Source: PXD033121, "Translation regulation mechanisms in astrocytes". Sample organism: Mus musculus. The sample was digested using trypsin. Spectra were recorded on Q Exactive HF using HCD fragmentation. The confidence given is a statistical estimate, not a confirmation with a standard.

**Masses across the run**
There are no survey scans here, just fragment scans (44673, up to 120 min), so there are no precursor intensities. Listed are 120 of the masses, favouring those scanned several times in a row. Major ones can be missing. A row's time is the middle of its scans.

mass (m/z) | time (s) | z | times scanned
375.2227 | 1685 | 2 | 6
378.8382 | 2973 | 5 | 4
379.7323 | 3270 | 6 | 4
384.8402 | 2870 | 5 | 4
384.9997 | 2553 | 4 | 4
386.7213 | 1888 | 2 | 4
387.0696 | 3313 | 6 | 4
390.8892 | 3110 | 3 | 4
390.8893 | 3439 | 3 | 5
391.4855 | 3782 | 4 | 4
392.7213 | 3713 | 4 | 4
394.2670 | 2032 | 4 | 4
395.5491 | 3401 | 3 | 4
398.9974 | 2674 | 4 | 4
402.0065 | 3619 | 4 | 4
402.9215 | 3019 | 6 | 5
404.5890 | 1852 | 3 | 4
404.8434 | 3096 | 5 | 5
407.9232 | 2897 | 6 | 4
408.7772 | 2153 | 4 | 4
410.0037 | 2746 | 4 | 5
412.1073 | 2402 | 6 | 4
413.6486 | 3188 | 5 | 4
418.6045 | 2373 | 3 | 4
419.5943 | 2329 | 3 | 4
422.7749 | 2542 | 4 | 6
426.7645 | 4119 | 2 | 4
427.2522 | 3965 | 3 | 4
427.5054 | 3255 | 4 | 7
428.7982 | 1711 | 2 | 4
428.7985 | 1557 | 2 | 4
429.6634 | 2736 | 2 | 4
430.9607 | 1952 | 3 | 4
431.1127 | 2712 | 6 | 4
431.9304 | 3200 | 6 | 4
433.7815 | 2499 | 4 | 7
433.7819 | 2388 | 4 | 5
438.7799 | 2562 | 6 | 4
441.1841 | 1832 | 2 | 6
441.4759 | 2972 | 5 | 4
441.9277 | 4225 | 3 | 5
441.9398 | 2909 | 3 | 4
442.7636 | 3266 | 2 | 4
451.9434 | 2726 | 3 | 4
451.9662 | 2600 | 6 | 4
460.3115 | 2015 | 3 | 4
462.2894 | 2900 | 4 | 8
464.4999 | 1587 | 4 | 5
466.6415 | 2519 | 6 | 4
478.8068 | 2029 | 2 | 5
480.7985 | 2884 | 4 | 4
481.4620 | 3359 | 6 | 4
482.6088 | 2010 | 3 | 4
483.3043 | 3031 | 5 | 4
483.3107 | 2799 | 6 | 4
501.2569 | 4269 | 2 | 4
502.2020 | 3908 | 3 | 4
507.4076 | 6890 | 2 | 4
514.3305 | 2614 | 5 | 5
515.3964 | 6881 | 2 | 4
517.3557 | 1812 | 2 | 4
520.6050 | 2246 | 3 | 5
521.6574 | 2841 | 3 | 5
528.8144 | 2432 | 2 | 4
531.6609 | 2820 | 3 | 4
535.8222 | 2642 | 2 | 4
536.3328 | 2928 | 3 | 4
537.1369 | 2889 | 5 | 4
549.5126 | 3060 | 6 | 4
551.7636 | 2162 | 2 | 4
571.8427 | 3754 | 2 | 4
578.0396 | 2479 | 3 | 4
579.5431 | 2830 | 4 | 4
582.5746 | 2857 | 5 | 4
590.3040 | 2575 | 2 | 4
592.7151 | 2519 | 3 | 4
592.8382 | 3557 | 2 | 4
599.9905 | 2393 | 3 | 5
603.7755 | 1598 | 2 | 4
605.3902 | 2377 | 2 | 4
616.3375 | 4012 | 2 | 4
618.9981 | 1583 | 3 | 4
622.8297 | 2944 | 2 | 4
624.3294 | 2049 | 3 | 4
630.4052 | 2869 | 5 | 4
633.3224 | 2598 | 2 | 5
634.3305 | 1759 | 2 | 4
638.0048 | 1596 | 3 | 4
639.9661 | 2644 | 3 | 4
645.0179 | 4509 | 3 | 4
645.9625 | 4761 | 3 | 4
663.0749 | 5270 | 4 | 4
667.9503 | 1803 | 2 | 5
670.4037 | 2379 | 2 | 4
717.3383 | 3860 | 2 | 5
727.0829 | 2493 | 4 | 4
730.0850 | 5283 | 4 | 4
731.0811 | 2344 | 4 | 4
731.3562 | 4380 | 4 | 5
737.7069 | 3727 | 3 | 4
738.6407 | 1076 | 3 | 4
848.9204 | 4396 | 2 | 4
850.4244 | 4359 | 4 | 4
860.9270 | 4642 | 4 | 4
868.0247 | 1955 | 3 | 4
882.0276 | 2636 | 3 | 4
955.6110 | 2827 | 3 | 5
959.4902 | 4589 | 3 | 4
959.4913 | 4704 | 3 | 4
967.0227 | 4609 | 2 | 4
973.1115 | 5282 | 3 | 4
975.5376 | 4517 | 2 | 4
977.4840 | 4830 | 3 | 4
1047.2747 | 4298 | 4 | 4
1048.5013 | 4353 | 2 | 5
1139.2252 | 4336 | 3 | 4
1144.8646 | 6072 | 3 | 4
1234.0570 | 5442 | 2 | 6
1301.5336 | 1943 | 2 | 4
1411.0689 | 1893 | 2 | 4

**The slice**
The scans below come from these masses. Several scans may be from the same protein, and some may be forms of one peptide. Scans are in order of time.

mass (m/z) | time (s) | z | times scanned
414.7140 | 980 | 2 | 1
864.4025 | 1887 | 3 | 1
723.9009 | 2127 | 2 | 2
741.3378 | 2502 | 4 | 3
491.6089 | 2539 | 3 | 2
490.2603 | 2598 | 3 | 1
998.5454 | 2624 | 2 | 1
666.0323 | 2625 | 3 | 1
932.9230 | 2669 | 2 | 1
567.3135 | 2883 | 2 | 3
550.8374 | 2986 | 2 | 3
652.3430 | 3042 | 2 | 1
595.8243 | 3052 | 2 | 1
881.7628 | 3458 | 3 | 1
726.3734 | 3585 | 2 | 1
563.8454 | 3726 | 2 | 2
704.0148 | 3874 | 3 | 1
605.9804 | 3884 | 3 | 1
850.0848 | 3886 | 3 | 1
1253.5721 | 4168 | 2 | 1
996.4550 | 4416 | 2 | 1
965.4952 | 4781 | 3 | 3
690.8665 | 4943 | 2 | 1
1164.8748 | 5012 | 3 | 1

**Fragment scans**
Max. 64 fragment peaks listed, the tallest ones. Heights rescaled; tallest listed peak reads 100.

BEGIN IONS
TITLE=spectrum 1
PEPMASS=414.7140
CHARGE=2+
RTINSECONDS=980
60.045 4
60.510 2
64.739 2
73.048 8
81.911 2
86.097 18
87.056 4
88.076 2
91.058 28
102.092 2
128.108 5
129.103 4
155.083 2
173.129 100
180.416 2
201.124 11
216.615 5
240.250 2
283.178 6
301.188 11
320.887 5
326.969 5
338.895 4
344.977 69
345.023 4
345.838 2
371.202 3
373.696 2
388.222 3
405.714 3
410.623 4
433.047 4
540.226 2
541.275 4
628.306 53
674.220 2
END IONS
Explained peaks:
| m/z | ion |
|---|---|
| 301.188 | y3 |
| 388.222 | y4 |
| 541.275 | y5 |
| 628.306 | y6 |
| 371.202 | y7^2 |
| 201.124 | b2 |
| 129.103 | y1-H2O |
| 283.178 | y3-H2O |
| 60.045 | a1 |
| 173.129 | a2 |
| 405.714 | p-H2O^2 |
| 155.083 | PG internal |
| 86.097 | Imm-L/I |
Assignment: SLSH(+15.99)SPGK
Posterior probability: 0.90
Protein: Ig gamma-1 chain C region secreted form (Ighg1, P01868)

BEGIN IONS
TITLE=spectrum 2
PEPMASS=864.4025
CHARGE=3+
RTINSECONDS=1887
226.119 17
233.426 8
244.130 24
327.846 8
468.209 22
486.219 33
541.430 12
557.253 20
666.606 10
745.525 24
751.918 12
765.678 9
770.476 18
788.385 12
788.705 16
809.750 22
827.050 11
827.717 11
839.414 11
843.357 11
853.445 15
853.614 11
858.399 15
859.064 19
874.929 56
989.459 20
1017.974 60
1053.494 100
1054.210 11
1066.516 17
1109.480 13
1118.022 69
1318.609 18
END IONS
Explained peaks:
| m/z | ion |
|---|---|
| 1066.516 | y10 |
| 839.414 | y16^2 |
| 874.929 | y17^2 |
| 989.459 | y20^2 |
| 1017.974 | y21^2 |
| 1053.494 | y22^2 |
| 1118.022 | y23^2 |
| 486.219 | b4 |
| 557.253 | b5 |
| 843.357 | b9 |
| 468.209 | b4-H2O |
| 858.399 | p-H2O^3 |
| 226.119 | AGP internal |
| 244.130 | DK internal |
Assignment: (+42.01)-ADKEAGGGDAGPRETAPTSTYSSPAR
Posterior probability: 0.90
Protein: Heat shock 70 kDa protein 12A (Hspa12a, Q8K0U4)

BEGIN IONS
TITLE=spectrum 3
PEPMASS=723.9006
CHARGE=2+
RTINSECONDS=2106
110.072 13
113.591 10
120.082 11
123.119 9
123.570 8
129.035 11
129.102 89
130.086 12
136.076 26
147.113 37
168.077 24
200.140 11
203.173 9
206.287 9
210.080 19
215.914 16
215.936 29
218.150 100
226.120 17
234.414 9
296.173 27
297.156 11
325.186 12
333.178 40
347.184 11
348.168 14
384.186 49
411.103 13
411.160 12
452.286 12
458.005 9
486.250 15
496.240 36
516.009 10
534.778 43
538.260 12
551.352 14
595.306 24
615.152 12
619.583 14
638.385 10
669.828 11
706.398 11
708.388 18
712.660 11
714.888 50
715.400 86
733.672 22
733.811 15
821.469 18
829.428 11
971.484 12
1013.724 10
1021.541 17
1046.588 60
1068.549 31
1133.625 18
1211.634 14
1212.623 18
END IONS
Explained peaks:
| m/z | ion |
|---|---|
| 147.113 | y1 |
| 218.150 | y2 |
| 333.178 | y3 |
| 496.240 | y4 |
| 595.306 | y5 |
| 708.388 | y6 |
| 821.469 | y7 |
| 1046.588 | y9 |
| 1133.625 | y10 |
| 129.102 | y1-H2O |
| 130.086 | y1-NH3 |
| 200.140 | y2-H2O |
| 168.077 | b2-H2O |
| 296.173 | b3-H2O |
| 297.156 | b3-NH3 |
| 384.186 | b4-NH3 |
| 1211.634 | b11-H2O |
| 1212.623 | b11-NH3 |
| 714.888 | p-H2O^2 |
| 715.400 | p-NH3^2 |
| 226.120 | PQ internal |
| 452.286 | PQLL internal |
| 551.352 | PQLLV internal |
| 136.076 | Imm-Y |
Assignment: QGKSPQLLVYDAK
Posterior probability: 0.99
Protein: Ig kappa chain V-V region MOPC 149 (P01636)

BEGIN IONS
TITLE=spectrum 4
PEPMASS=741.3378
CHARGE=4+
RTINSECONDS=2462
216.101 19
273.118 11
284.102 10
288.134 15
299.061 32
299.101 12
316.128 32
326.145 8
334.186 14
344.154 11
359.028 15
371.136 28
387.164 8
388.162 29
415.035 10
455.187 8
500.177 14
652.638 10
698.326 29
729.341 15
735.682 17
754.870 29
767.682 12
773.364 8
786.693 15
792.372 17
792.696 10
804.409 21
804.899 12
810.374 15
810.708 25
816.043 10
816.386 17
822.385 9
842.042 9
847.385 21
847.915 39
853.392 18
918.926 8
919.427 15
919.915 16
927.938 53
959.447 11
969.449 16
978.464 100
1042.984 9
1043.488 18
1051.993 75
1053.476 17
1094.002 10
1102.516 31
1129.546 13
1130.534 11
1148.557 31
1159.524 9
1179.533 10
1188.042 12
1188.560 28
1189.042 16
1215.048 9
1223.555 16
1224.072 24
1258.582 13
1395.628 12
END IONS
Explained peaks:
| m/z | ion |
|---|---|
| 822.385 | y6 |
| 959.447 | y7 |
| 1129.546 | y9 |
| 1258.582 | y10 |
| 1395.628 | y11 |
| 698.326 | y11^2 |
| 754.870 | y12^2 |
| 804.409 | y13^2 |
| 847.915 | y14^2 |
| 927.938 | y15^2 |
| 978.464 | y16^2 |
| 652.638 | y16^3 |
| 1051.993 | y17^2 |
| 1102.516 | y18^2 |
| 1159.524 | y19^2 |
| 773.364 | y19^3 |
| 1188.042 | y20^2 |
| 792.372 | y20^3 |
| 1223.555 | y21^2 |
| 816.043 | y21^3 |
| 388.162 | b3 |
| 918.926 | y15-H2O^2 |
| 919.427 | y15-NH3^2 |
| 969.449 | y16-H2O^2 |
| 1042.984 | y17-H2O^2 |
| 1043.488 | y17-NH3^2 |
| 1094.002 | y18-NH3^2 |
| 1179.533 | y20-NH3^2 |
| 1215.048 | y21-NH3^2 |
| 371.136 | b3-NH3 |
| 500.177 | b4-NH3 |
| 273.118 | GNT internal |
| 288.134 | WE-CO internal |
| 316.128 | WE internal |
| 344.154 | AGNT internal |
| 387.164 | WEA internal |
Assignment: SNWEAGNTFTC(+57.02)SVLHEGLHNHHTE(+57.02)K
Posterior probability: 0.25
Other possibilities: SNWEAGNTFTC(+57.02)SVLHEGLHNH(+57.02)HTEK - 0.25; SNWEAGNTFTC(+57.02)SVLHEGLHNHH(+57.02)TEK - 0.25
Protein: Ig gamma-1 chain C region secreted form (Ighg1, P01868), if the peptide is right

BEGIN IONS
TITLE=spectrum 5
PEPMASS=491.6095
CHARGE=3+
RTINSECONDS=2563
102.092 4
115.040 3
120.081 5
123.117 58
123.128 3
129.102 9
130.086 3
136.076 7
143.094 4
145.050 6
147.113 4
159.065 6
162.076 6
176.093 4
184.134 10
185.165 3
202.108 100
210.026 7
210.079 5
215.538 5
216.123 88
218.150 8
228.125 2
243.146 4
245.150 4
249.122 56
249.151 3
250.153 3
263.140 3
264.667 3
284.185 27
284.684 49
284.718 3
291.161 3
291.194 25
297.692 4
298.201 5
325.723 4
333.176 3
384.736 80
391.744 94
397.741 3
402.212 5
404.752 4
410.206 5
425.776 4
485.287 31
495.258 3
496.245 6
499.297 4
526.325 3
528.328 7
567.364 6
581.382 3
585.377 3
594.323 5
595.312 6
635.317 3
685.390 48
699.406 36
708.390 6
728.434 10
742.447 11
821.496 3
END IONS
Explained peaks:
| m/z | ion |
|---|---|
| 147.113 | y1 |
| 218.150 | y2 |
| 333.176 | y3 |
| 496.245 | y4 |
| 595.312 | y5 |
| 708.390 | y6 |
| 129.102 | y1-H2O |
| 130.086 | y1-NH3 |
| 410.206 | b4-NH3 |
| 635.317 | b6-NH3 |
| 136.076 | Imm-Y |
Assignment: (+26.02)-QGKSPQLLVYDAK
Posterior probability: 0.35
Protein: Ig kappa chain V-V region MOPC 149 (P01636), if the peptide is right

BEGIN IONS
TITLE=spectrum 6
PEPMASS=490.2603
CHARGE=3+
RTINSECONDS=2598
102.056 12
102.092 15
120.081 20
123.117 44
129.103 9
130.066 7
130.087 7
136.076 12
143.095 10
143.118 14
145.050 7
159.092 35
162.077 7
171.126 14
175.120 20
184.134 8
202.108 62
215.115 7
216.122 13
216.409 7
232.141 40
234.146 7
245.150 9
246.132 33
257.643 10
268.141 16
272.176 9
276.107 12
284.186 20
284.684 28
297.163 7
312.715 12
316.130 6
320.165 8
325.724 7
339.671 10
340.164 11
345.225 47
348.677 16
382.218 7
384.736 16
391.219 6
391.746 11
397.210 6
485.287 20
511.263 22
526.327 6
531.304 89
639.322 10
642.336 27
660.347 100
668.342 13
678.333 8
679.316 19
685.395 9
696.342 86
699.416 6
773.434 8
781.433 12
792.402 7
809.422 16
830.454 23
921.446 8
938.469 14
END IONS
Explained peaks:
| m/z | ion |
|---|---|
| 175.120 | y1 |
| 232.141 | y2 |
| 345.225 | y3 |
| 531.304 | y4 |
| 660.347 | y5 |
| 773.434 | y6 |
| 830.454 | y7 |
| 382.218 | b3 |
| 511.263 | b4 |
| 639.322 | b5 |
| 320.165 | b5^2 |
| 696.342 | b6 |
| 348.677 | b6^2 |
| 809.422 | b7 |
| 938.469 | b8 |
| 215.115 | y2-NH3 |
| 257.643 | y4-NH3^2 |
| 642.336 | y5-H2O |
| 268.141 | b2-NH3 |
| 678.333 | b6-H2O |
| 679.316 | b6-NH3 |
| 339.671 | b6-H2O^2 |
| 340.164 | b6-NH3^2 |
| 792.402 | b7-NH3 |
| 921.446 | b8-NH3 |
| 781.433 | a7 |
| 316.130 | EW internal |
| 102.056 | Imm-E |
| 159.092 | Imm-W |
Assignment: QRPEQGLEWIGR
Posterior probability: 0.99
Protein: a variant or close relative of MAb 31C6 heavy chain (HC, A0A0B6VMB2)

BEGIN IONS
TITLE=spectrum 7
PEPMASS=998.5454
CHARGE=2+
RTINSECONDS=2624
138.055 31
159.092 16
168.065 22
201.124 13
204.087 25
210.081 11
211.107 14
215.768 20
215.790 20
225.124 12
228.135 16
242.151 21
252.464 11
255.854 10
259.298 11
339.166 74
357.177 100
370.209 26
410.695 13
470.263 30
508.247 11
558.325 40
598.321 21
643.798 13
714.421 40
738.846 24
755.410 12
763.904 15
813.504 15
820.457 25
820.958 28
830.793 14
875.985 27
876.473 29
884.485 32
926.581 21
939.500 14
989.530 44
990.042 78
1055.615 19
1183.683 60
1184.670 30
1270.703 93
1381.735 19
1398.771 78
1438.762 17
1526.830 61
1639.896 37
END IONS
Explained peaks:
| m/z | ion |
|---|---|
| 558.325 | y6 |
| 714.421 | y7 |
| 813.504 | y8 |
| 926.581 | y9 |
| 1055.615 | y10 |
| 1183.683 | y12 |
| 1270.703 | y13 |
| 1398.771 | y14 |
| 1526.830 | y15 |
| 763.904 | y15^2 |
| 1639.896 | y16 |
| 820.457 | y16^2 |
| 884.485 | y17^2 |
| 357.177 | b3 |
| 470.263 | b4 |
| 598.321 | b5 |
| 1438.762 | b13 |
| 1381.735 | y14-NH3 |
| 755.410 | y15-NH3^2 |
| 875.985 | y17-NH3^2 |
| 211.107 | b2-H2O |
| 339.166 | b3-H2O |
| 201.124 | a2 |
| 989.530 | p-H2O^2 |
| 990.042 | p-NH3^2 |
| 228.135 | VQ internal |
| 242.151 | QL internal |
| 370.209 | QLQ internal |
| 820.958 | y16^2 isotope |
Assignment: Q(+0.98)VQLQQSGAELVRPGASVK
Posterior probability: 0.98
Protein: IgG heavy chain variable domain (A0A1X9HIH8)

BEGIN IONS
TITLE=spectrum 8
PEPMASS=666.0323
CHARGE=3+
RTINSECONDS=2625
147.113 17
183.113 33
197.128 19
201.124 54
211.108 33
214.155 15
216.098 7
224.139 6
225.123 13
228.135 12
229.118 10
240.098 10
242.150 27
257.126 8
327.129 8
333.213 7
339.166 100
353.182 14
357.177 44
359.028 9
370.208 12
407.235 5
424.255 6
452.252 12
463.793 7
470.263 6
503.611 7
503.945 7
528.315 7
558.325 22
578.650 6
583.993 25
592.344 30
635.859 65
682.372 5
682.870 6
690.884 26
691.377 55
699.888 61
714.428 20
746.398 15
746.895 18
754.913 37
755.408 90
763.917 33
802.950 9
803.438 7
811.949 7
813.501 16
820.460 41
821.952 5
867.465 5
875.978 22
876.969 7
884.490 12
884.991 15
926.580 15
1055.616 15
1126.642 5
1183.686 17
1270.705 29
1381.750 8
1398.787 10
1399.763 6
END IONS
The same neutral mass as scan 7, in a different charge state and at about the same time. Recurring here: that scan's y9, y10, y12, y13, y14, y15^2, y16^2 and y17^2.
Explained peaks:
| m/z | ion |
|---|---|
| 147.113 | y1 |
| 333.213 | y3 |
| 558.325 | y6 |
| 714.428 | y7 |
| 813.501 | y8 |
| 926.580 | y9 |
| 463.793 | y9^2 |
| 1055.616 | y10 |
| 528.315 | y10^2 |
| 1183.686 | y12 |
| 592.344 | y12^2 |
| 1270.705 | y13 |
| 635.859 | y13^2 |
| 1398.787 | y14 |
| 699.888 | y14^2 |
| 763.917 | y15^2 |
| 820.460 | y16^2 |
| 884.490 | y17^2 |
| 229.118 | b2 |
| 357.177 | b3 |
| 470.263 | b4 |
| 1381.750 | y14-NH3 |
| 690.884 | y14-H2O^2 |
| 691.377 | y14-NH3^2 |
| 754.913 | y15-H2O^2 |
| 755.408 | y15-NH3^2 |
| 811.949 | y16-NH3^2 |
| 875.978 | y17-NH3^2 |
| 211.108 | b2-H2O |
| 339.166 | b3-H2O |
| 452.252 | b4-H2O |
| 201.124 | a2 |
| 214.155 | QL-CO internal |
| 216.098 | QS internal |
| 228.135 | VQ internal |
| 242.150 | QL internal |
| 257.126 | QQ internal |
| 370.208 | QLQ internal |
| 884.991 | y17^2 isotope |
Assignment: Q(+0.98)VQLQQSGAELVRPGASVK
Posterior probability: 0.98
Protein: IgG heavy chain variable domain (A0A1X9HIH8)

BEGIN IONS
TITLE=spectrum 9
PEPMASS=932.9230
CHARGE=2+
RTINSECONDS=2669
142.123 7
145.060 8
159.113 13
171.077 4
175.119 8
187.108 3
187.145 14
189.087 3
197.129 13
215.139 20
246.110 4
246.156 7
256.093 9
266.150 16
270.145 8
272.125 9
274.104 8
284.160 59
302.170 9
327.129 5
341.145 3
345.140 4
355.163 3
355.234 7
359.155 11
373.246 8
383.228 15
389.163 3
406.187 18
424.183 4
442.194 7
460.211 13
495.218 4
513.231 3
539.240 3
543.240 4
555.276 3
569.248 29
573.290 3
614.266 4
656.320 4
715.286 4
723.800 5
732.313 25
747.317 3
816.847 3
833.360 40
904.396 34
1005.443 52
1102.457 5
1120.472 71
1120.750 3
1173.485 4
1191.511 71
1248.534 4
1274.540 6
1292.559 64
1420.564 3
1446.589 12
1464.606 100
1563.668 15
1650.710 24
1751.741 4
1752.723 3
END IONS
Explained peaks:
| m/z | ion |
|---|---|
| 175.119 | y1 |
| 246.156 | y2 |
| 406.187 | y3 |
| 569.248 | y4 |
| 732.313 | y5 |
| 833.360 | y6 |
| 904.396 | y7 |
| 1005.443 | y8 |
| 1120.472 | y9 |
| 1751.741 | y15 |
| 389.163 | y3-NH3 |
| 715.286 | y5-NH3 |
| 1102.457 | y9-H2O |
| 284.160 | VTT-H2O internal |
| 302.170 | VTT internal |
Assignment: LNSVTTEDTATYYC(+57.02)AR
Posterior probability: 0.99
Protein: Igh protein (Igh, Q5U413) (or a close relative)

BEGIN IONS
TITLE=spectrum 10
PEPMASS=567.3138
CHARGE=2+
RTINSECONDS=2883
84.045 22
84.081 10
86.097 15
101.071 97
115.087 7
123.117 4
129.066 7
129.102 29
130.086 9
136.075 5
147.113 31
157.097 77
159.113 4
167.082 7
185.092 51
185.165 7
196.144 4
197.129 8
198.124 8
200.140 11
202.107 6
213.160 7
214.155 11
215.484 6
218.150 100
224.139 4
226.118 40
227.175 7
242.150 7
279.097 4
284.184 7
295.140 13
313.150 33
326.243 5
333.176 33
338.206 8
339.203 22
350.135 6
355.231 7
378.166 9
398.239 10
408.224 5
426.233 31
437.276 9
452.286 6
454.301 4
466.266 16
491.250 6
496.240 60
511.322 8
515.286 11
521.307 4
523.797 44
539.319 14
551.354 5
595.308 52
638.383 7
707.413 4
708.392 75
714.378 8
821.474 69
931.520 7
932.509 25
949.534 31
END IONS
Relative to scan 3, the neutral mass is about 313.17 Da lighter. Recurring here: scan 3's y1, y2, y3, y4, y5, y6 and y7.
Explained peaks:
| m/z | ion |
|---|---|
| 147.113 | y1 |
| 218.150 | y2 |
| 333.176 | y3 |
| 496.240 | y4 |
| 595.308 | y5 |
| 708.392 | y6 |
| 821.474 | y7 |
| 949.534 | y8 |
| 523.797 | y9^2 |
| 185.092 | b2 |
| 313.150 | b3 |
| 426.233 | b4 |
| 539.319 | b5 |
| 638.383 | b6 |
| 129.102 | y1-H2O |
| 130.086 | y1-NH3 |
| 200.140 | y2-H2O |
| 931.520 | y8-H2O |
| 932.509 | y8-NH3 |
| 466.266 | y8-H2O^2 |
| 515.286 | y9-NH3^2 |
| 167.082 | b2-H2O |
| 295.140 | b3-H2O |
| 408.224 | b4-H2O |
| 521.307 | b5-H2O |
| 157.097 | a2 |
| 398.239 | a4 |
| 511.322 | a5 |
| 185.165 | LV-CO internal |
| 198.124 | PQ-CO internal |
| 213.160 | LV internal |
| 214.155 | QL-CO internal |
| 226.118 | PQ internal |
| 227.175 | LL internal |
| 242.150 | QL internal |
| 279.097 | YD internal |
| 326.243 | LLV internal |
| 339.203 | PQL internal |
| 350.135 | YDA internal |
| 355.231 | QLL internal |
| 378.166 | VYD internal |
| 452.286 | PQLL internal |
| 454.301 | QLLV internal |
| 491.250 | LVYD internal |
| 551.354 | PQLLV internal |
| 84.045 | Imm-Q-NH3 |
| 84.081 | Imm-K-NH3 |
| 86.097 | Imm-L/I |
| 101.071 | Imm-Q |
| 136.075 | Imm-Y |
Assignment: SPQLLVYDAK
Posterior probability: 0.99
Protein: Ig kappa chain V-V region MOPC 149 (P01636)

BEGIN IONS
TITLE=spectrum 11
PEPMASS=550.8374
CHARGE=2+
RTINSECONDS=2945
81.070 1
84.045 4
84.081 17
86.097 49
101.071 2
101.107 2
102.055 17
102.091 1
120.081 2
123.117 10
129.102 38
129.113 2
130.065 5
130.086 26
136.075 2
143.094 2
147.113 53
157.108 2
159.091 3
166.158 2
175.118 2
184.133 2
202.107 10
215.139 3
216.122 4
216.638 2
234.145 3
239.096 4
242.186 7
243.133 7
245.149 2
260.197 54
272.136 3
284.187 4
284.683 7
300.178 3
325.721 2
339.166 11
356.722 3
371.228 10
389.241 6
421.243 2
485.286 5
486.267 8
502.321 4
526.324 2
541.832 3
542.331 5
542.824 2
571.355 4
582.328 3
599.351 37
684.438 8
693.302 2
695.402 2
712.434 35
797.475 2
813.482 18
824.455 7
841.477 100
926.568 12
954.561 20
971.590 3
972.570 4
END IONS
Explained peaks:
| m/z | ion |
|---|---|
| 147.113 | y1 |
| 260.197 | y2 |
| 389.241 | y3 |
| 502.321 | y4 |
| 486.267 | b4 |
| 599.351 | b5 |
| 300.178 | b5^2 |
| 712.434 | b6 |
| 356.722 | b6^2 |
| 841.477 | b7 |
| 421.243 | b7^2 |
| 954.561 | b8 |
| 129.102 | y1-H2O |
| 130.086 | y1-NH3 |
| 242.186 | y2-H2O |
| 371.228 | y3-H2O |
| 582.328 | b5-NH3 |
| 695.402 | b6-NH3 |
| 824.455 | b7-NH3 |
| 571.355 | a5 |
| 684.438 | a6 |
| 813.482 | a7 |
| 926.568 | a8 |
| 541.832 | p-H2O^2 |
| 215.139 | LE-CO internal |
| 243.133 | LE internal |
| 84.045 | Imm-E-H2O |
| 84.081 | Imm-K-NH3 |
| 86.097 | Imm-L/I |
| 101.107 | Imm-K |
| 102.055 | Imm-E |
| 129.113 | Imm-R |
Assignment: SRLELLELK
Posterior probability: 0.98
Protein: SH3 domain-containing protein 21 (Sh3d21, Q7TSG5)

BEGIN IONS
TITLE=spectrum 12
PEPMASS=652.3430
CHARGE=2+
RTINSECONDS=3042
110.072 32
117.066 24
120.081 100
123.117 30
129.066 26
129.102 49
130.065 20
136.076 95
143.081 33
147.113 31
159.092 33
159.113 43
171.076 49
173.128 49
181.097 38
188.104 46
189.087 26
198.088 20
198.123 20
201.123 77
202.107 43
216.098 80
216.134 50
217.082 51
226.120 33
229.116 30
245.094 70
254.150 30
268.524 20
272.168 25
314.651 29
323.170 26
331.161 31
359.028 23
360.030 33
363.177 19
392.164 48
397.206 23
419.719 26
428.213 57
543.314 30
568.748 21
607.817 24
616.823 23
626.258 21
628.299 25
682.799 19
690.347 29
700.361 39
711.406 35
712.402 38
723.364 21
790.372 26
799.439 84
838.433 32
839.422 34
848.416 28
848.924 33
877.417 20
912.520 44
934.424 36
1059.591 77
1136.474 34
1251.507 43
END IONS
Explained peaks:
| m/z | ion |
|---|---|
| 272.168 | y2 |
| 700.361 | y6 |
| 799.439 | y7 |
| 912.520 | y8 |
| 1059.591 | y9 |
| 245.094 | b2 |
| 392.164 | b3 |
| 181.097 | b2-CH4SO |
| 120.081 | Imm-F |
Assignment: PM(+15.99)FIVNTNVPR
Posterior probability: 0.60
Protein: Macrophage migration inhibitory factor (Mif, P34884), if the peptide is right

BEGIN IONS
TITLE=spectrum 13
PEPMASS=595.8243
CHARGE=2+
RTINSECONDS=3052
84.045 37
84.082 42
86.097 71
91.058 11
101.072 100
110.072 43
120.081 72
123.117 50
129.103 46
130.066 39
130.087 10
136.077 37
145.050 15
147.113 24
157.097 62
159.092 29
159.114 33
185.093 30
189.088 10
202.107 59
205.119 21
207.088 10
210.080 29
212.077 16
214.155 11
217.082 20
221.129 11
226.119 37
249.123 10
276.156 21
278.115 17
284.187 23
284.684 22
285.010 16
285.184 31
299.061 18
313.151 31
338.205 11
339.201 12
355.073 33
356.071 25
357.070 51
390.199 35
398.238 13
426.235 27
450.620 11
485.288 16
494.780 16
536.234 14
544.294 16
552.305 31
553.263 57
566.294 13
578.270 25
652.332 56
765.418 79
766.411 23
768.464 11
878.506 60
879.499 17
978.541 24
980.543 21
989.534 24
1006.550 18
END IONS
Compared with scan 10, this peptide measures about 57.02 Da heavier. Recurring here: that scan's b2, b3, b4 and y1. Moved by the same mass: that scan's y3 to 390.199, y4 to 553.263, y5 to 652.332, y6 to 765.418, y7 to 878.506.
Explained peaks:
| m/z | ion |
|---|---|
| 147.113 | y1 |
| 390.199 | y3 |
| 553.263 | y4 |
| 652.332 | y5 |
| 765.418 | y6 |
| 878.506 | y7 |
| 1006.550 | y8 |
| 552.305 | y9^2 |
| 185.093 | b2 |
| 313.151 | b3 |
| 426.235 | b4 |
| 129.103 | y1-H2O |
| 130.087 | y1-NH3 |
| 536.234 | y4-NH3 |
| 989.534 | y8-NH3 |
| 494.780 | y8-H2O^2 |
| 157.097 | a2 |
| 398.238 | a4 |
| 339.201 | PQL internal |
| 84.045 | Imm-Q-NH3 |
| 84.082 | Imm-K-NH3 |
| 86.097 | Imm-L/I |
| 101.072 | Imm-Q |
| 136.077 | Imm-Y |
Assignment: SPQLLVYD(+57.02)AK
Posterior probability: 0.75
Protein: Ig kappa chain V-V region MOPC 149 (P01636), if the peptide is right

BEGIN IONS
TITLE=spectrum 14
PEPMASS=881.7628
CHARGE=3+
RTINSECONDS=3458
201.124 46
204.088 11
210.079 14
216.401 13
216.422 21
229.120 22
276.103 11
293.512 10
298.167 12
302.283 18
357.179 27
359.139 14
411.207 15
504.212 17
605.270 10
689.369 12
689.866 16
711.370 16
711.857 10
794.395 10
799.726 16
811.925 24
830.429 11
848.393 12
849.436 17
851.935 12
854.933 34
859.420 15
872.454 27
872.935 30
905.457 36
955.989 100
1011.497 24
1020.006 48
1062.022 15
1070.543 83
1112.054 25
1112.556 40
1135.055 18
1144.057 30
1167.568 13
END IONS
Explained peaks:
| m/z | ion |
|---|---|
| 711.370 | y13^2 |
| 854.933 | y16^2 |
| 905.457 | y17^2 |
| 955.989 | y18^2 |
| 1020.006 | y19^2 |
| 1070.543 | y20^2 |
| 1144.057 | y21^2 |
| 229.120 | b2 |
| 357.179 | b3 |
| 504.212 | b4 |
| 605.270 | b5 |
| 1011.497 | y19-NH3^2 |
| 1062.022 | y20-NH3^2 |
| 1112.054 | y21-CH4SO^2 |
| 1135.055 | y21-H2O^2 |
| 201.124 | a2 |
| 276.103 | QM(+15.99) internal |
| 1112.556 | y21-CH4SO^2 isotope |
Assignment: DIQM(+15.99)TQTTSSLSASLGDRVTISC(+57.02)R
Posterior probability: 0.90
Protein: Ig kappa chain V-V region HP R16.7 (P01644)

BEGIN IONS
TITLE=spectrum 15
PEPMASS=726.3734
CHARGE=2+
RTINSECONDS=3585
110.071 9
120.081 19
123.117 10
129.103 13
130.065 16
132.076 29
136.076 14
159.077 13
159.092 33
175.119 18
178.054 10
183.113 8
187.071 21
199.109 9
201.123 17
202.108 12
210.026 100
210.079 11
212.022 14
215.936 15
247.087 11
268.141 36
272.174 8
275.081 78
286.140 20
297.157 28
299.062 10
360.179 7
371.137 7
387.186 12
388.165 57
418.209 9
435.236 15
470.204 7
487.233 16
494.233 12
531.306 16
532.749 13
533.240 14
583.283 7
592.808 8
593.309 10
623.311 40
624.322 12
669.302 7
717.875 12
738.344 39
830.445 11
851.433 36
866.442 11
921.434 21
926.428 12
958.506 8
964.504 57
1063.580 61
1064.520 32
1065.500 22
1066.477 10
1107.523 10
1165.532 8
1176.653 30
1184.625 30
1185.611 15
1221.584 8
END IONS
Relative to scan 6, this peptide measures about 17.03 Da lighter. Shared peaks include that scan's y1, y4 and y7. Moved by the same mass: scan 6's b4 to 494.233, b8 to 921.434.
Explained peaks:
| m/z | ion |
|---|---|
| 175.119 | y1 |
| 531.306 | y4 |
| 830.445 | y7 |
| 958.506 | y8 |
| 1184.625 | y10 |
| 592.808 | y10^2 |
| 268.141 | b2 |
| 494.233 | b4 |
| 921.434 | b8 |
| 1107.523 | b9 |
| 159.092 | Imm-W |
| 593.309 | y10^2 isotope |
Assignment: (-17.03)-QRPEQGLEWIGR
Posterior probability: 0.85
Protein: a variant or close relative of MAb 31C6 heavy chain (HC, A0A0B6VMB2)

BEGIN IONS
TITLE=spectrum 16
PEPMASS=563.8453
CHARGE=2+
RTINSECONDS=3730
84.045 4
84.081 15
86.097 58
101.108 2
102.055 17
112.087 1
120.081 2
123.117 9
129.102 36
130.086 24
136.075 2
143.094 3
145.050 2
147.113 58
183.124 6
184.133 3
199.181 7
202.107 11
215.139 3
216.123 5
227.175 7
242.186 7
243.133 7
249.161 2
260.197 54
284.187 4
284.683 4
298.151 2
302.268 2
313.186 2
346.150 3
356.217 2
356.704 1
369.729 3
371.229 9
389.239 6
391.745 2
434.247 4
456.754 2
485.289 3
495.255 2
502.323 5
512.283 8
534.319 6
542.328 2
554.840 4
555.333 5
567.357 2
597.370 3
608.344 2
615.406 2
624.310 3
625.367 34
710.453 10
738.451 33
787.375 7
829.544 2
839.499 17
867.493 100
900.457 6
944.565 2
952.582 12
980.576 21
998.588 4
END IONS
Compared with scan 11, this peptide measures about 26.02 Da heavier. Recurring here: that scan's y1, y2, y3 and y4. Shifted by that mass, divided by the ion's charge: that scan's b4 to 512.283, b5 to 625.367, b5^2 to 313.186, b6 to 738.451, b6^2 to 369.729.
Explained peaks:
| m/z | ion |
|---|---|
| 147.113 | y1 |
| 260.197 | y2 |
| 389.239 | y3 |
| 502.323 | y4 |
| 615.406 | y5 |
| 512.283 | b4 |
| 625.367 | b5 |
| 313.186 | b5^2 |
| 738.451 | b6 |
| 369.729 | b6^2 |
| 867.493 | b7 |
| 434.247 | b7^2 |
| 980.576 | b8 |
| 129.102 | y1-H2O |
| 130.086 | y1-NH3 |
| 242.186 | y2-H2O |
| 371.229 | y3-H2O |
| 495.255 | b4-NH3 |
| 608.344 | b5-NH3 |
| 597.370 | a5 |
| 710.453 | a6 |
| 839.499 | a7 |
| 952.582 | a8 |
| 554.840 | p-H2O^2 |
| 555.333 | p-NH3^2 |
| 199.181 | LL-CO internal |
| 215.139 | LE-CO internal |
| 227.175 | LL internal |
| 243.133 | LE internal |
| 356.217 | LEL internal |
| 84.045 | Imm-E-H2O |
| 84.081 | Imm-K-NH3 |
| 86.097 | Imm-L/I |
| 101.108 | Imm-K |
| 102.055 | Imm-E |
| 112.087 | Imm-R-NH3 |
Assignment: (+26.02)-SRLELLELK
Posterior probability: 0.65
Protein: SH3 domain-containing protein 21 (Sh3d21, Q7TSG5), if the peptide is right

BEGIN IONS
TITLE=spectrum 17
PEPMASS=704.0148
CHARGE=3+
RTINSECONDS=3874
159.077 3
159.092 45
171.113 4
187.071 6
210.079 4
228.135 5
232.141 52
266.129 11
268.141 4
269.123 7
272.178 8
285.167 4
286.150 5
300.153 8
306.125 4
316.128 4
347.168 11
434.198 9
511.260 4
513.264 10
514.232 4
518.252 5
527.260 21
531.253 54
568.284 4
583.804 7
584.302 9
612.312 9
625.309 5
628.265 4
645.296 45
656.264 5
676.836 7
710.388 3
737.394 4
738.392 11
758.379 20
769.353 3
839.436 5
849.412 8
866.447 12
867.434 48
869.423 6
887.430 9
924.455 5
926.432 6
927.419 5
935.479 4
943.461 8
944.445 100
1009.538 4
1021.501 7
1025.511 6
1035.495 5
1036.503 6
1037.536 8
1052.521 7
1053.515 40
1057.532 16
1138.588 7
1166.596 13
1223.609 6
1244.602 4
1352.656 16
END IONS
Explained peaks:
| m/z | ion |
|---|---|
| 1166.596 | y10 |
| 583.804 | y10^2 |
| 1223.609 | y11 |
| 612.312 | y11^2 |
| 1352.656 | y12 |
| 676.836 | y12^2 |
| 286.150 | b5^2 |
| 943.461 | b9 |
| 924.455 | b17^2 |
| 869.423 | b8-NH3 |
| 926.432 | b9-NH3 |
| 887.430 | b16-NH3^2 |
| 171.113 | a2 |
| 584.302 | y10^2 isotope |
Assignment: TPRSESVEGFLSPSRC(+57.02)GSR as its M+1 isotope
Posterior probability: 0.50
Protein: Calmodulin-regulated spectrin-associated protein 2 (Camsap2, Q8C1B1), if the peptide is right

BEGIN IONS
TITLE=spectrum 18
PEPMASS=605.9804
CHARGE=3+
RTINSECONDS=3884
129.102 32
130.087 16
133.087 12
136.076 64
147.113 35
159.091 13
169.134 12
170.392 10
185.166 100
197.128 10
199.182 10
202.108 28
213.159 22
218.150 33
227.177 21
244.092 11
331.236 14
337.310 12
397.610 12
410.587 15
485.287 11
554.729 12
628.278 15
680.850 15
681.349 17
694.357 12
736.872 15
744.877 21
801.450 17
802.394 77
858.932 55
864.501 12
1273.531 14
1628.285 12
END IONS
Explained peaks:
| m/z | ion |
|---|---|
| 147.113 | y1 |
| 218.150 | y2 |
| 331.236 | y3 |
| 680.850 | y11^2 |
| 744.877 | y12^2 |
| 802.394 | y13^2 |
| 858.932 | y14^2 |
| 213.159 | b2 |
| 129.102 | y1-H2O |
| 130.087 | y1-NH3 |
| 185.166 | a2 |
| 244.092 | DQ internal |
| 136.076 | Imm-Y |
| 681.349 | y11^2 isotope |
Assignment: VLDQYEREGFTFLAK
Posterior probability: 0.99
Protein: Ubiquitin-like modifier-activating enzyme ATG7 (Atg7, Q9D906)

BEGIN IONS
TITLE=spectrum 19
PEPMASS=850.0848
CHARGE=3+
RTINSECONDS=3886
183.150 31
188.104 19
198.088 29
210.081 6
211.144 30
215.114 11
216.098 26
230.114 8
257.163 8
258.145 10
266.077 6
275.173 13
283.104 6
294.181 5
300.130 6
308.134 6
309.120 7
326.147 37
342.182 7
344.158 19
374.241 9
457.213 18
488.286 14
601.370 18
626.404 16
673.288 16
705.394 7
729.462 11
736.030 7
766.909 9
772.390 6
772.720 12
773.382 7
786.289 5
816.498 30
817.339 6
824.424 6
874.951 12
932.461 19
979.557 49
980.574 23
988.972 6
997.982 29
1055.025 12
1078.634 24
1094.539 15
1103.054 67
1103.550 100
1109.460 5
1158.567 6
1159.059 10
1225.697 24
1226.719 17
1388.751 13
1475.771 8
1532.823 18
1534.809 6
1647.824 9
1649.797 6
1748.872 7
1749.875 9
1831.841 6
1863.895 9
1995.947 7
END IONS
Explained peaks:
| m/z | ion |
|---|---|
| 275.173 | y2 |
| 374.241 | y3 |
| 488.286 | y4 |
| 601.370 | y5 |
| 729.462 | y6 |
| 816.498 | y7 |
| 979.557 | y8 |
| 1078.634 | y9 |
| 1225.697 | y10 |
| 1388.751 | y11 |
| 1475.771 | y12 |
| 1532.823 | y13 |
| 766.909 | y13^2 |
| 1647.824 | y14 |
| 824.424 | y14^2 |
| 1748.872 | y15 |
| 874.951 | y15^2 |
| 1863.895 | y16 |
| 932.461 | y16^2 |
| 997.982 | y17^2 |
| 1103.054 | y19^2 |
| 216.098 | b2 |
| 344.158 | b3 |
| 257.163 | y2-H2O |
| 258.145 | y2-NH3 |
| 988.972 | y17-H2O^2 |
| 1094.539 | y19-NH3^2 |
| 1158.567 | y20-NH3^2 |
| 198.088 | b2-H2O |
| 326.147 | b3-H2O |
| 188.104 | a2 |
| 183.150 | PI-CO internal |
| 211.144 | PI internal |
| 230.114 | TQ internal |
| 457.213 | PIMD internal |
| 673.288 | PIMDTD internal |
| 1103.550 | y19^2 isotope |
| 1159.059 | y20-NH3^2 isotope |
| 1749.875 | y15 isotope |
Assignment: NTQPIMDTDGSYFVYSKLNVQK
Posterior probability: 0.99
Protein: Ig gamma-1 chain C region secreted form (Ighg1, P01868) (or a close relative)

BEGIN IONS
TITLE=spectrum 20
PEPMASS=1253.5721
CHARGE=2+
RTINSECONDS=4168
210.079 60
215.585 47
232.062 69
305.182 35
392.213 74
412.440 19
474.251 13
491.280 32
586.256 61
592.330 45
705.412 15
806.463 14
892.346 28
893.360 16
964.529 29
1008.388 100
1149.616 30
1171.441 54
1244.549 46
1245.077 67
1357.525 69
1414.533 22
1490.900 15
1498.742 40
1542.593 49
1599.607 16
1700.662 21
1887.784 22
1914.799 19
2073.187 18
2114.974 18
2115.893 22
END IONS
Explained peaks: none made
Assignment: unidentified

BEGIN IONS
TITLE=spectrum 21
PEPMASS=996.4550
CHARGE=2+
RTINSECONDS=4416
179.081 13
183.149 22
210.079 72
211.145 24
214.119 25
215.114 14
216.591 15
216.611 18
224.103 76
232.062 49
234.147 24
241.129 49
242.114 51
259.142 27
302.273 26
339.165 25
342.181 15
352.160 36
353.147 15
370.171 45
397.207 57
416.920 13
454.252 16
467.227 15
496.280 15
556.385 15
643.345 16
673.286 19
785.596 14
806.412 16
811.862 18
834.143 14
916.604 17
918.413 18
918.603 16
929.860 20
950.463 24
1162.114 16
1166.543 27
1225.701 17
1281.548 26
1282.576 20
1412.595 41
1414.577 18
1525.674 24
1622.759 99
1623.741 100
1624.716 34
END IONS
Explained peaks:
| m/z | ion |
|---|---|
| 234.147 | y2 |
| 397.207 | y3 |
| 496.280 | y4 |
| 643.345 | y5 |
| 806.412 | y6 |
| 950.463 | y8 |
| 1166.543 | y10 |
| 1281.548 | y11 |
| 1412.595 | y12 |
| 1525.674 | y13 |
| 1622.759 | y14 |
| 811.862 | y14^2 |
| 242.114 | b2 |
| 370.171 | b3 |
| 467.227 | b4 |
| 224.103 | b2-H2O |
| 352.160 | b3-H2O |
| 353.147 | b3-NH3 |
| 214.119 | a2 |
| 342.181 | a3 |
| 183.149 | PI-CO internal |
| 211.145 | PI internal |
| 673.286 | PIMDTD internal |
Assignment: (+26.02)-NTQPIMDTDGSYFVYSK
Posterior probability: 0.85
Protein: Ig gamma-1 chain C region secreted form (Ighg1, P01868) (or a close relative)

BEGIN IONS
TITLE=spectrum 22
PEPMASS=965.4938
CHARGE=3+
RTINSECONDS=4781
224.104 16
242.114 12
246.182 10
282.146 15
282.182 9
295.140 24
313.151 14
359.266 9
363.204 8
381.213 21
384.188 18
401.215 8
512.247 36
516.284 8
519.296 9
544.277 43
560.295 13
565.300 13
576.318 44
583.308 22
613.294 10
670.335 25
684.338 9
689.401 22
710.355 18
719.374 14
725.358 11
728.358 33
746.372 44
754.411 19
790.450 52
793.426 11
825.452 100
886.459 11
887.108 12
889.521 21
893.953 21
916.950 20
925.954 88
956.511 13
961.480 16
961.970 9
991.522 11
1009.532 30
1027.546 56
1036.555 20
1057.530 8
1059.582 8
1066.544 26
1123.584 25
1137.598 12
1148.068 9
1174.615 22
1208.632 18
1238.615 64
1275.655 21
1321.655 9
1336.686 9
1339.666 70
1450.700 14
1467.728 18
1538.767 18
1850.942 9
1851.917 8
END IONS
Explained peaks:
| m/z | ion |
|---|---|
| 519.296 | y4 |
| 1036.555 | y9 |
| 1123.584 | y10 |
| 728.358 | b6 |
| 1027.546 | b9 |
| 725.358 | b13^2 |
| 886.459 | b16^2 |
| 1850.942 | y17-NH3 |
| 925.954 | y17-NH3^2 |
| 1275.655 | y23-H2O^2 |
| 710.355 | b6-H2O |
| 1009.532 | b9-H2O |
Assignment: (+27.99)-ANIRNMSVIAHVDHGKSTLTDSLVC(+57.02)K
Posterior probability: 0.25
Other possibilities: QPSASKDQPLAVDRVPGPSNGPQHAQGR - 0.10
Protein: Elongation factor 2 (Eef2, P58252), if the peptide is right

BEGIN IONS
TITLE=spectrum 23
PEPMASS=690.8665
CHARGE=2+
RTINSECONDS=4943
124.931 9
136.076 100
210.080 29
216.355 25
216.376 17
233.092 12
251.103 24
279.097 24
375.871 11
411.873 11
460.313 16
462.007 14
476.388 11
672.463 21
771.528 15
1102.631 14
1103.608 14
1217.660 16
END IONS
Explained peaks:
| m/z | ion |
|---|---|
| 460.313 | y4 |
| 672.463 | y6 |
| 771.528 | y7 |
| 1102.631 | y10 |
| 1217.660 | y11 |
| 279.097 | b2 |
| 251.103 | a2 |
| 136.076 | Imm-Y |
Assignment: YDDDTVLVSLLK
Posterior probability: 0.90
Protein: Ubiquitin-like modifier-activating enzyme ATG7 (Atg7, Q9D906)

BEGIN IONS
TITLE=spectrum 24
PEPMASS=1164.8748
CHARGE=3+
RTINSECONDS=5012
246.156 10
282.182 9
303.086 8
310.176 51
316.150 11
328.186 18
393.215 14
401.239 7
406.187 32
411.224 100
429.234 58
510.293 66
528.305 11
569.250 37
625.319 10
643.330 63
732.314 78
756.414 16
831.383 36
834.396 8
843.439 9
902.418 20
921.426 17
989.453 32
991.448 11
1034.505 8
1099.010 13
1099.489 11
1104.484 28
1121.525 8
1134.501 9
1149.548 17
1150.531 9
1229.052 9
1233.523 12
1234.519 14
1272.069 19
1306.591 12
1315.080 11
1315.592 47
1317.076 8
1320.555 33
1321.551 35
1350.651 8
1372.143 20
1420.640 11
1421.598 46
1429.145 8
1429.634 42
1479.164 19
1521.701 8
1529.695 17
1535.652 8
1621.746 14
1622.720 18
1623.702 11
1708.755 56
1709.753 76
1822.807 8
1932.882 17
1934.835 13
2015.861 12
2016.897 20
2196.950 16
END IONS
Explained peaks:
| m/z | ion |
|---|---|
| 246.156 | y2 |
| 406.187 | y3 |
| 569.250 | y4 |
| 732.314 | y5 |
| 831.383 | y6 |
| 902.418 | y7 |
| 989.453 | y8 |
| 1104.484 | y9 |
| 1233.523 | y10 |
| 1320.555 | y11 |
| 1421.598 | y12 |
| 1372.143 | b26-NH3^2 |
| 316.150 | TVD internal |
| 429.234 | LTVD internal |
| 1234.519 | y10 isotope |
| 1321.551 | y11 isotope |
Assignment: ATLTVDKSSSTAYM(+15.99)ELRSLTSEDSAVYYC(+57.02)AR as its M+1 isotope
Posterior probability: 0.65
Other possibilities: ATLTVDKSSSATYM(+15.99)ELRSLTSEDSAVYYC(+57.02)AR as its M+1 isotope - 0.25

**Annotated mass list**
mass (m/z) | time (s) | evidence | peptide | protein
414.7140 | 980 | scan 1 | SLSH(+15.99)SPGK | Ighg1
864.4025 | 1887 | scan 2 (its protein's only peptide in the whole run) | (+42.01)-ADKEAGGGDAGPRETAPTSTYSSPAR | Hspa12a (rests on one peptide)
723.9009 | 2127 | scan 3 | QGKSPQLLVYDAK | Ig kappa chain V-V region MOPC 149 (P01636)
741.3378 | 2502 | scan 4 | SNWEAGNTFTC(+57.02)SVLHEGLHNHHTE(+57.02)K (only a guess) | Ighg1, if the peptide is right
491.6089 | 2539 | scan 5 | (+26.02)-QGKSPQLLVYDAK (only a guess) | Ig kappa chain V-V region MOPC 149 (P01636), if the peptide is right
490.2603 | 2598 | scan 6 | QRPEQGLEWIGR | a variant or close relative of MAb 31C6 heavy chain (A0A0B6VMB2)
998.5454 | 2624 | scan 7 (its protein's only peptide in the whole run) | Q(+0.98)VQLQQSGAELVRPGASVK | IgG heavy chain variable domain (A0A1X9HIH8) (rests on one peptide)
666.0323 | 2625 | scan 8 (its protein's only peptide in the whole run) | Q(+0.98)VQLQQSGAELVRPGASVK | IgG heavy chain variable domain (A0A1X9HIH8) (rests on one peptide)
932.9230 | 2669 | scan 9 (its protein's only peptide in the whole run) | LNSVTTEDTATYYC(+57.02)AR | Igh (or a close relative) (rests on one peptide)
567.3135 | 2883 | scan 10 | SPQLLVYDAK | Ig kappa chain V-V region MOPC 149 (P01636)
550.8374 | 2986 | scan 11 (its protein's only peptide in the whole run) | SRLELLELK | Sh3d21 (rests on one peptide)
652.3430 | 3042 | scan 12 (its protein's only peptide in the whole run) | PM(+15.99)FIVNTNVPR (uncertain) | Mif, if the peptide is right (rests on one peptide)
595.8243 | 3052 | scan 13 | SPQLLVYD(+57.02)AK (uncertain) | Ig kappa chain V-V region MOPC 149 (P01636), if the peptide is right
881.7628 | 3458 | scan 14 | DIQM(+15.99)TQTTSSLSASLGDRVTISC(+57.02)R | Ig kappa chain V-V region HP R16.7 (P01644)
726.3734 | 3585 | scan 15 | (-17.03)-QRPEQGLEWIGR | a variant or close relative of MAb 31C6 heavy chain (A0A0B6VMB2)
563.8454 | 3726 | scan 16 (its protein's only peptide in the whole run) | (+26.02)-SRLELLELK (uncertain) | Sh3d21, if the peptide is right (rests on one peptide)
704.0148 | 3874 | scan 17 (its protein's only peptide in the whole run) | TPRSESVEGFLSPSRC(+57.02)GSR as its M+1 isotope (only a guess) | Camsap2, if the peptide is right (rests on one peptide)
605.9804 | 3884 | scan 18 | VLDQYEREGFTFLAK | Atg7
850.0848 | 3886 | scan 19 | NTQPIMDTDGSYFVYSKLNVQK | Ighg1 (or a close relative)
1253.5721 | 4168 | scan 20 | unlabelled | -
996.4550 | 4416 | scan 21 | (+26.02)-NTQPIMDTDGSYFVYSK | Ighg1 (or a close relative)
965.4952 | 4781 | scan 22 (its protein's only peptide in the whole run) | (+27.99)-ANIRNMSVIAHVDHGKSTLTDSLVC(+57.02)K (only a guess) | Eef2, if the peptide is right (rests on one peptide)
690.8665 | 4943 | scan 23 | YDDDTVLVSLLK | Atg7
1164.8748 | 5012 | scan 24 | ATLTVDKSSSTAYM(+15.99)ELRSLTSEDSAVYYC(+57.02)AR as its M+1 isotope (uncertain) | -

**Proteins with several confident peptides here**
- Scans 1, 19 and 21: 3 peptides of Ig gamma-1 chain C region secreted form (Ighg1, P01868). These scans cover residues 270-291 and 317-324 of its 324 residues. 2 of the peptides could also come from a close relative. Scan 4 may belong here too.
- Scans 3 and 10: 2 peptides of Ig kappa chain V-V region MOPC 149 (P01636). These scans cover residues 40-52 of its 108 residues. Scans 5 and 13 may belong here too.
- Scans 18 and 23: 2 peptides of Ubiquitin-like modifier-activating enzyme ATG7 (Atg7, Q9D906). These scans cover residues 199-210 and 648-662 of its 698 residues.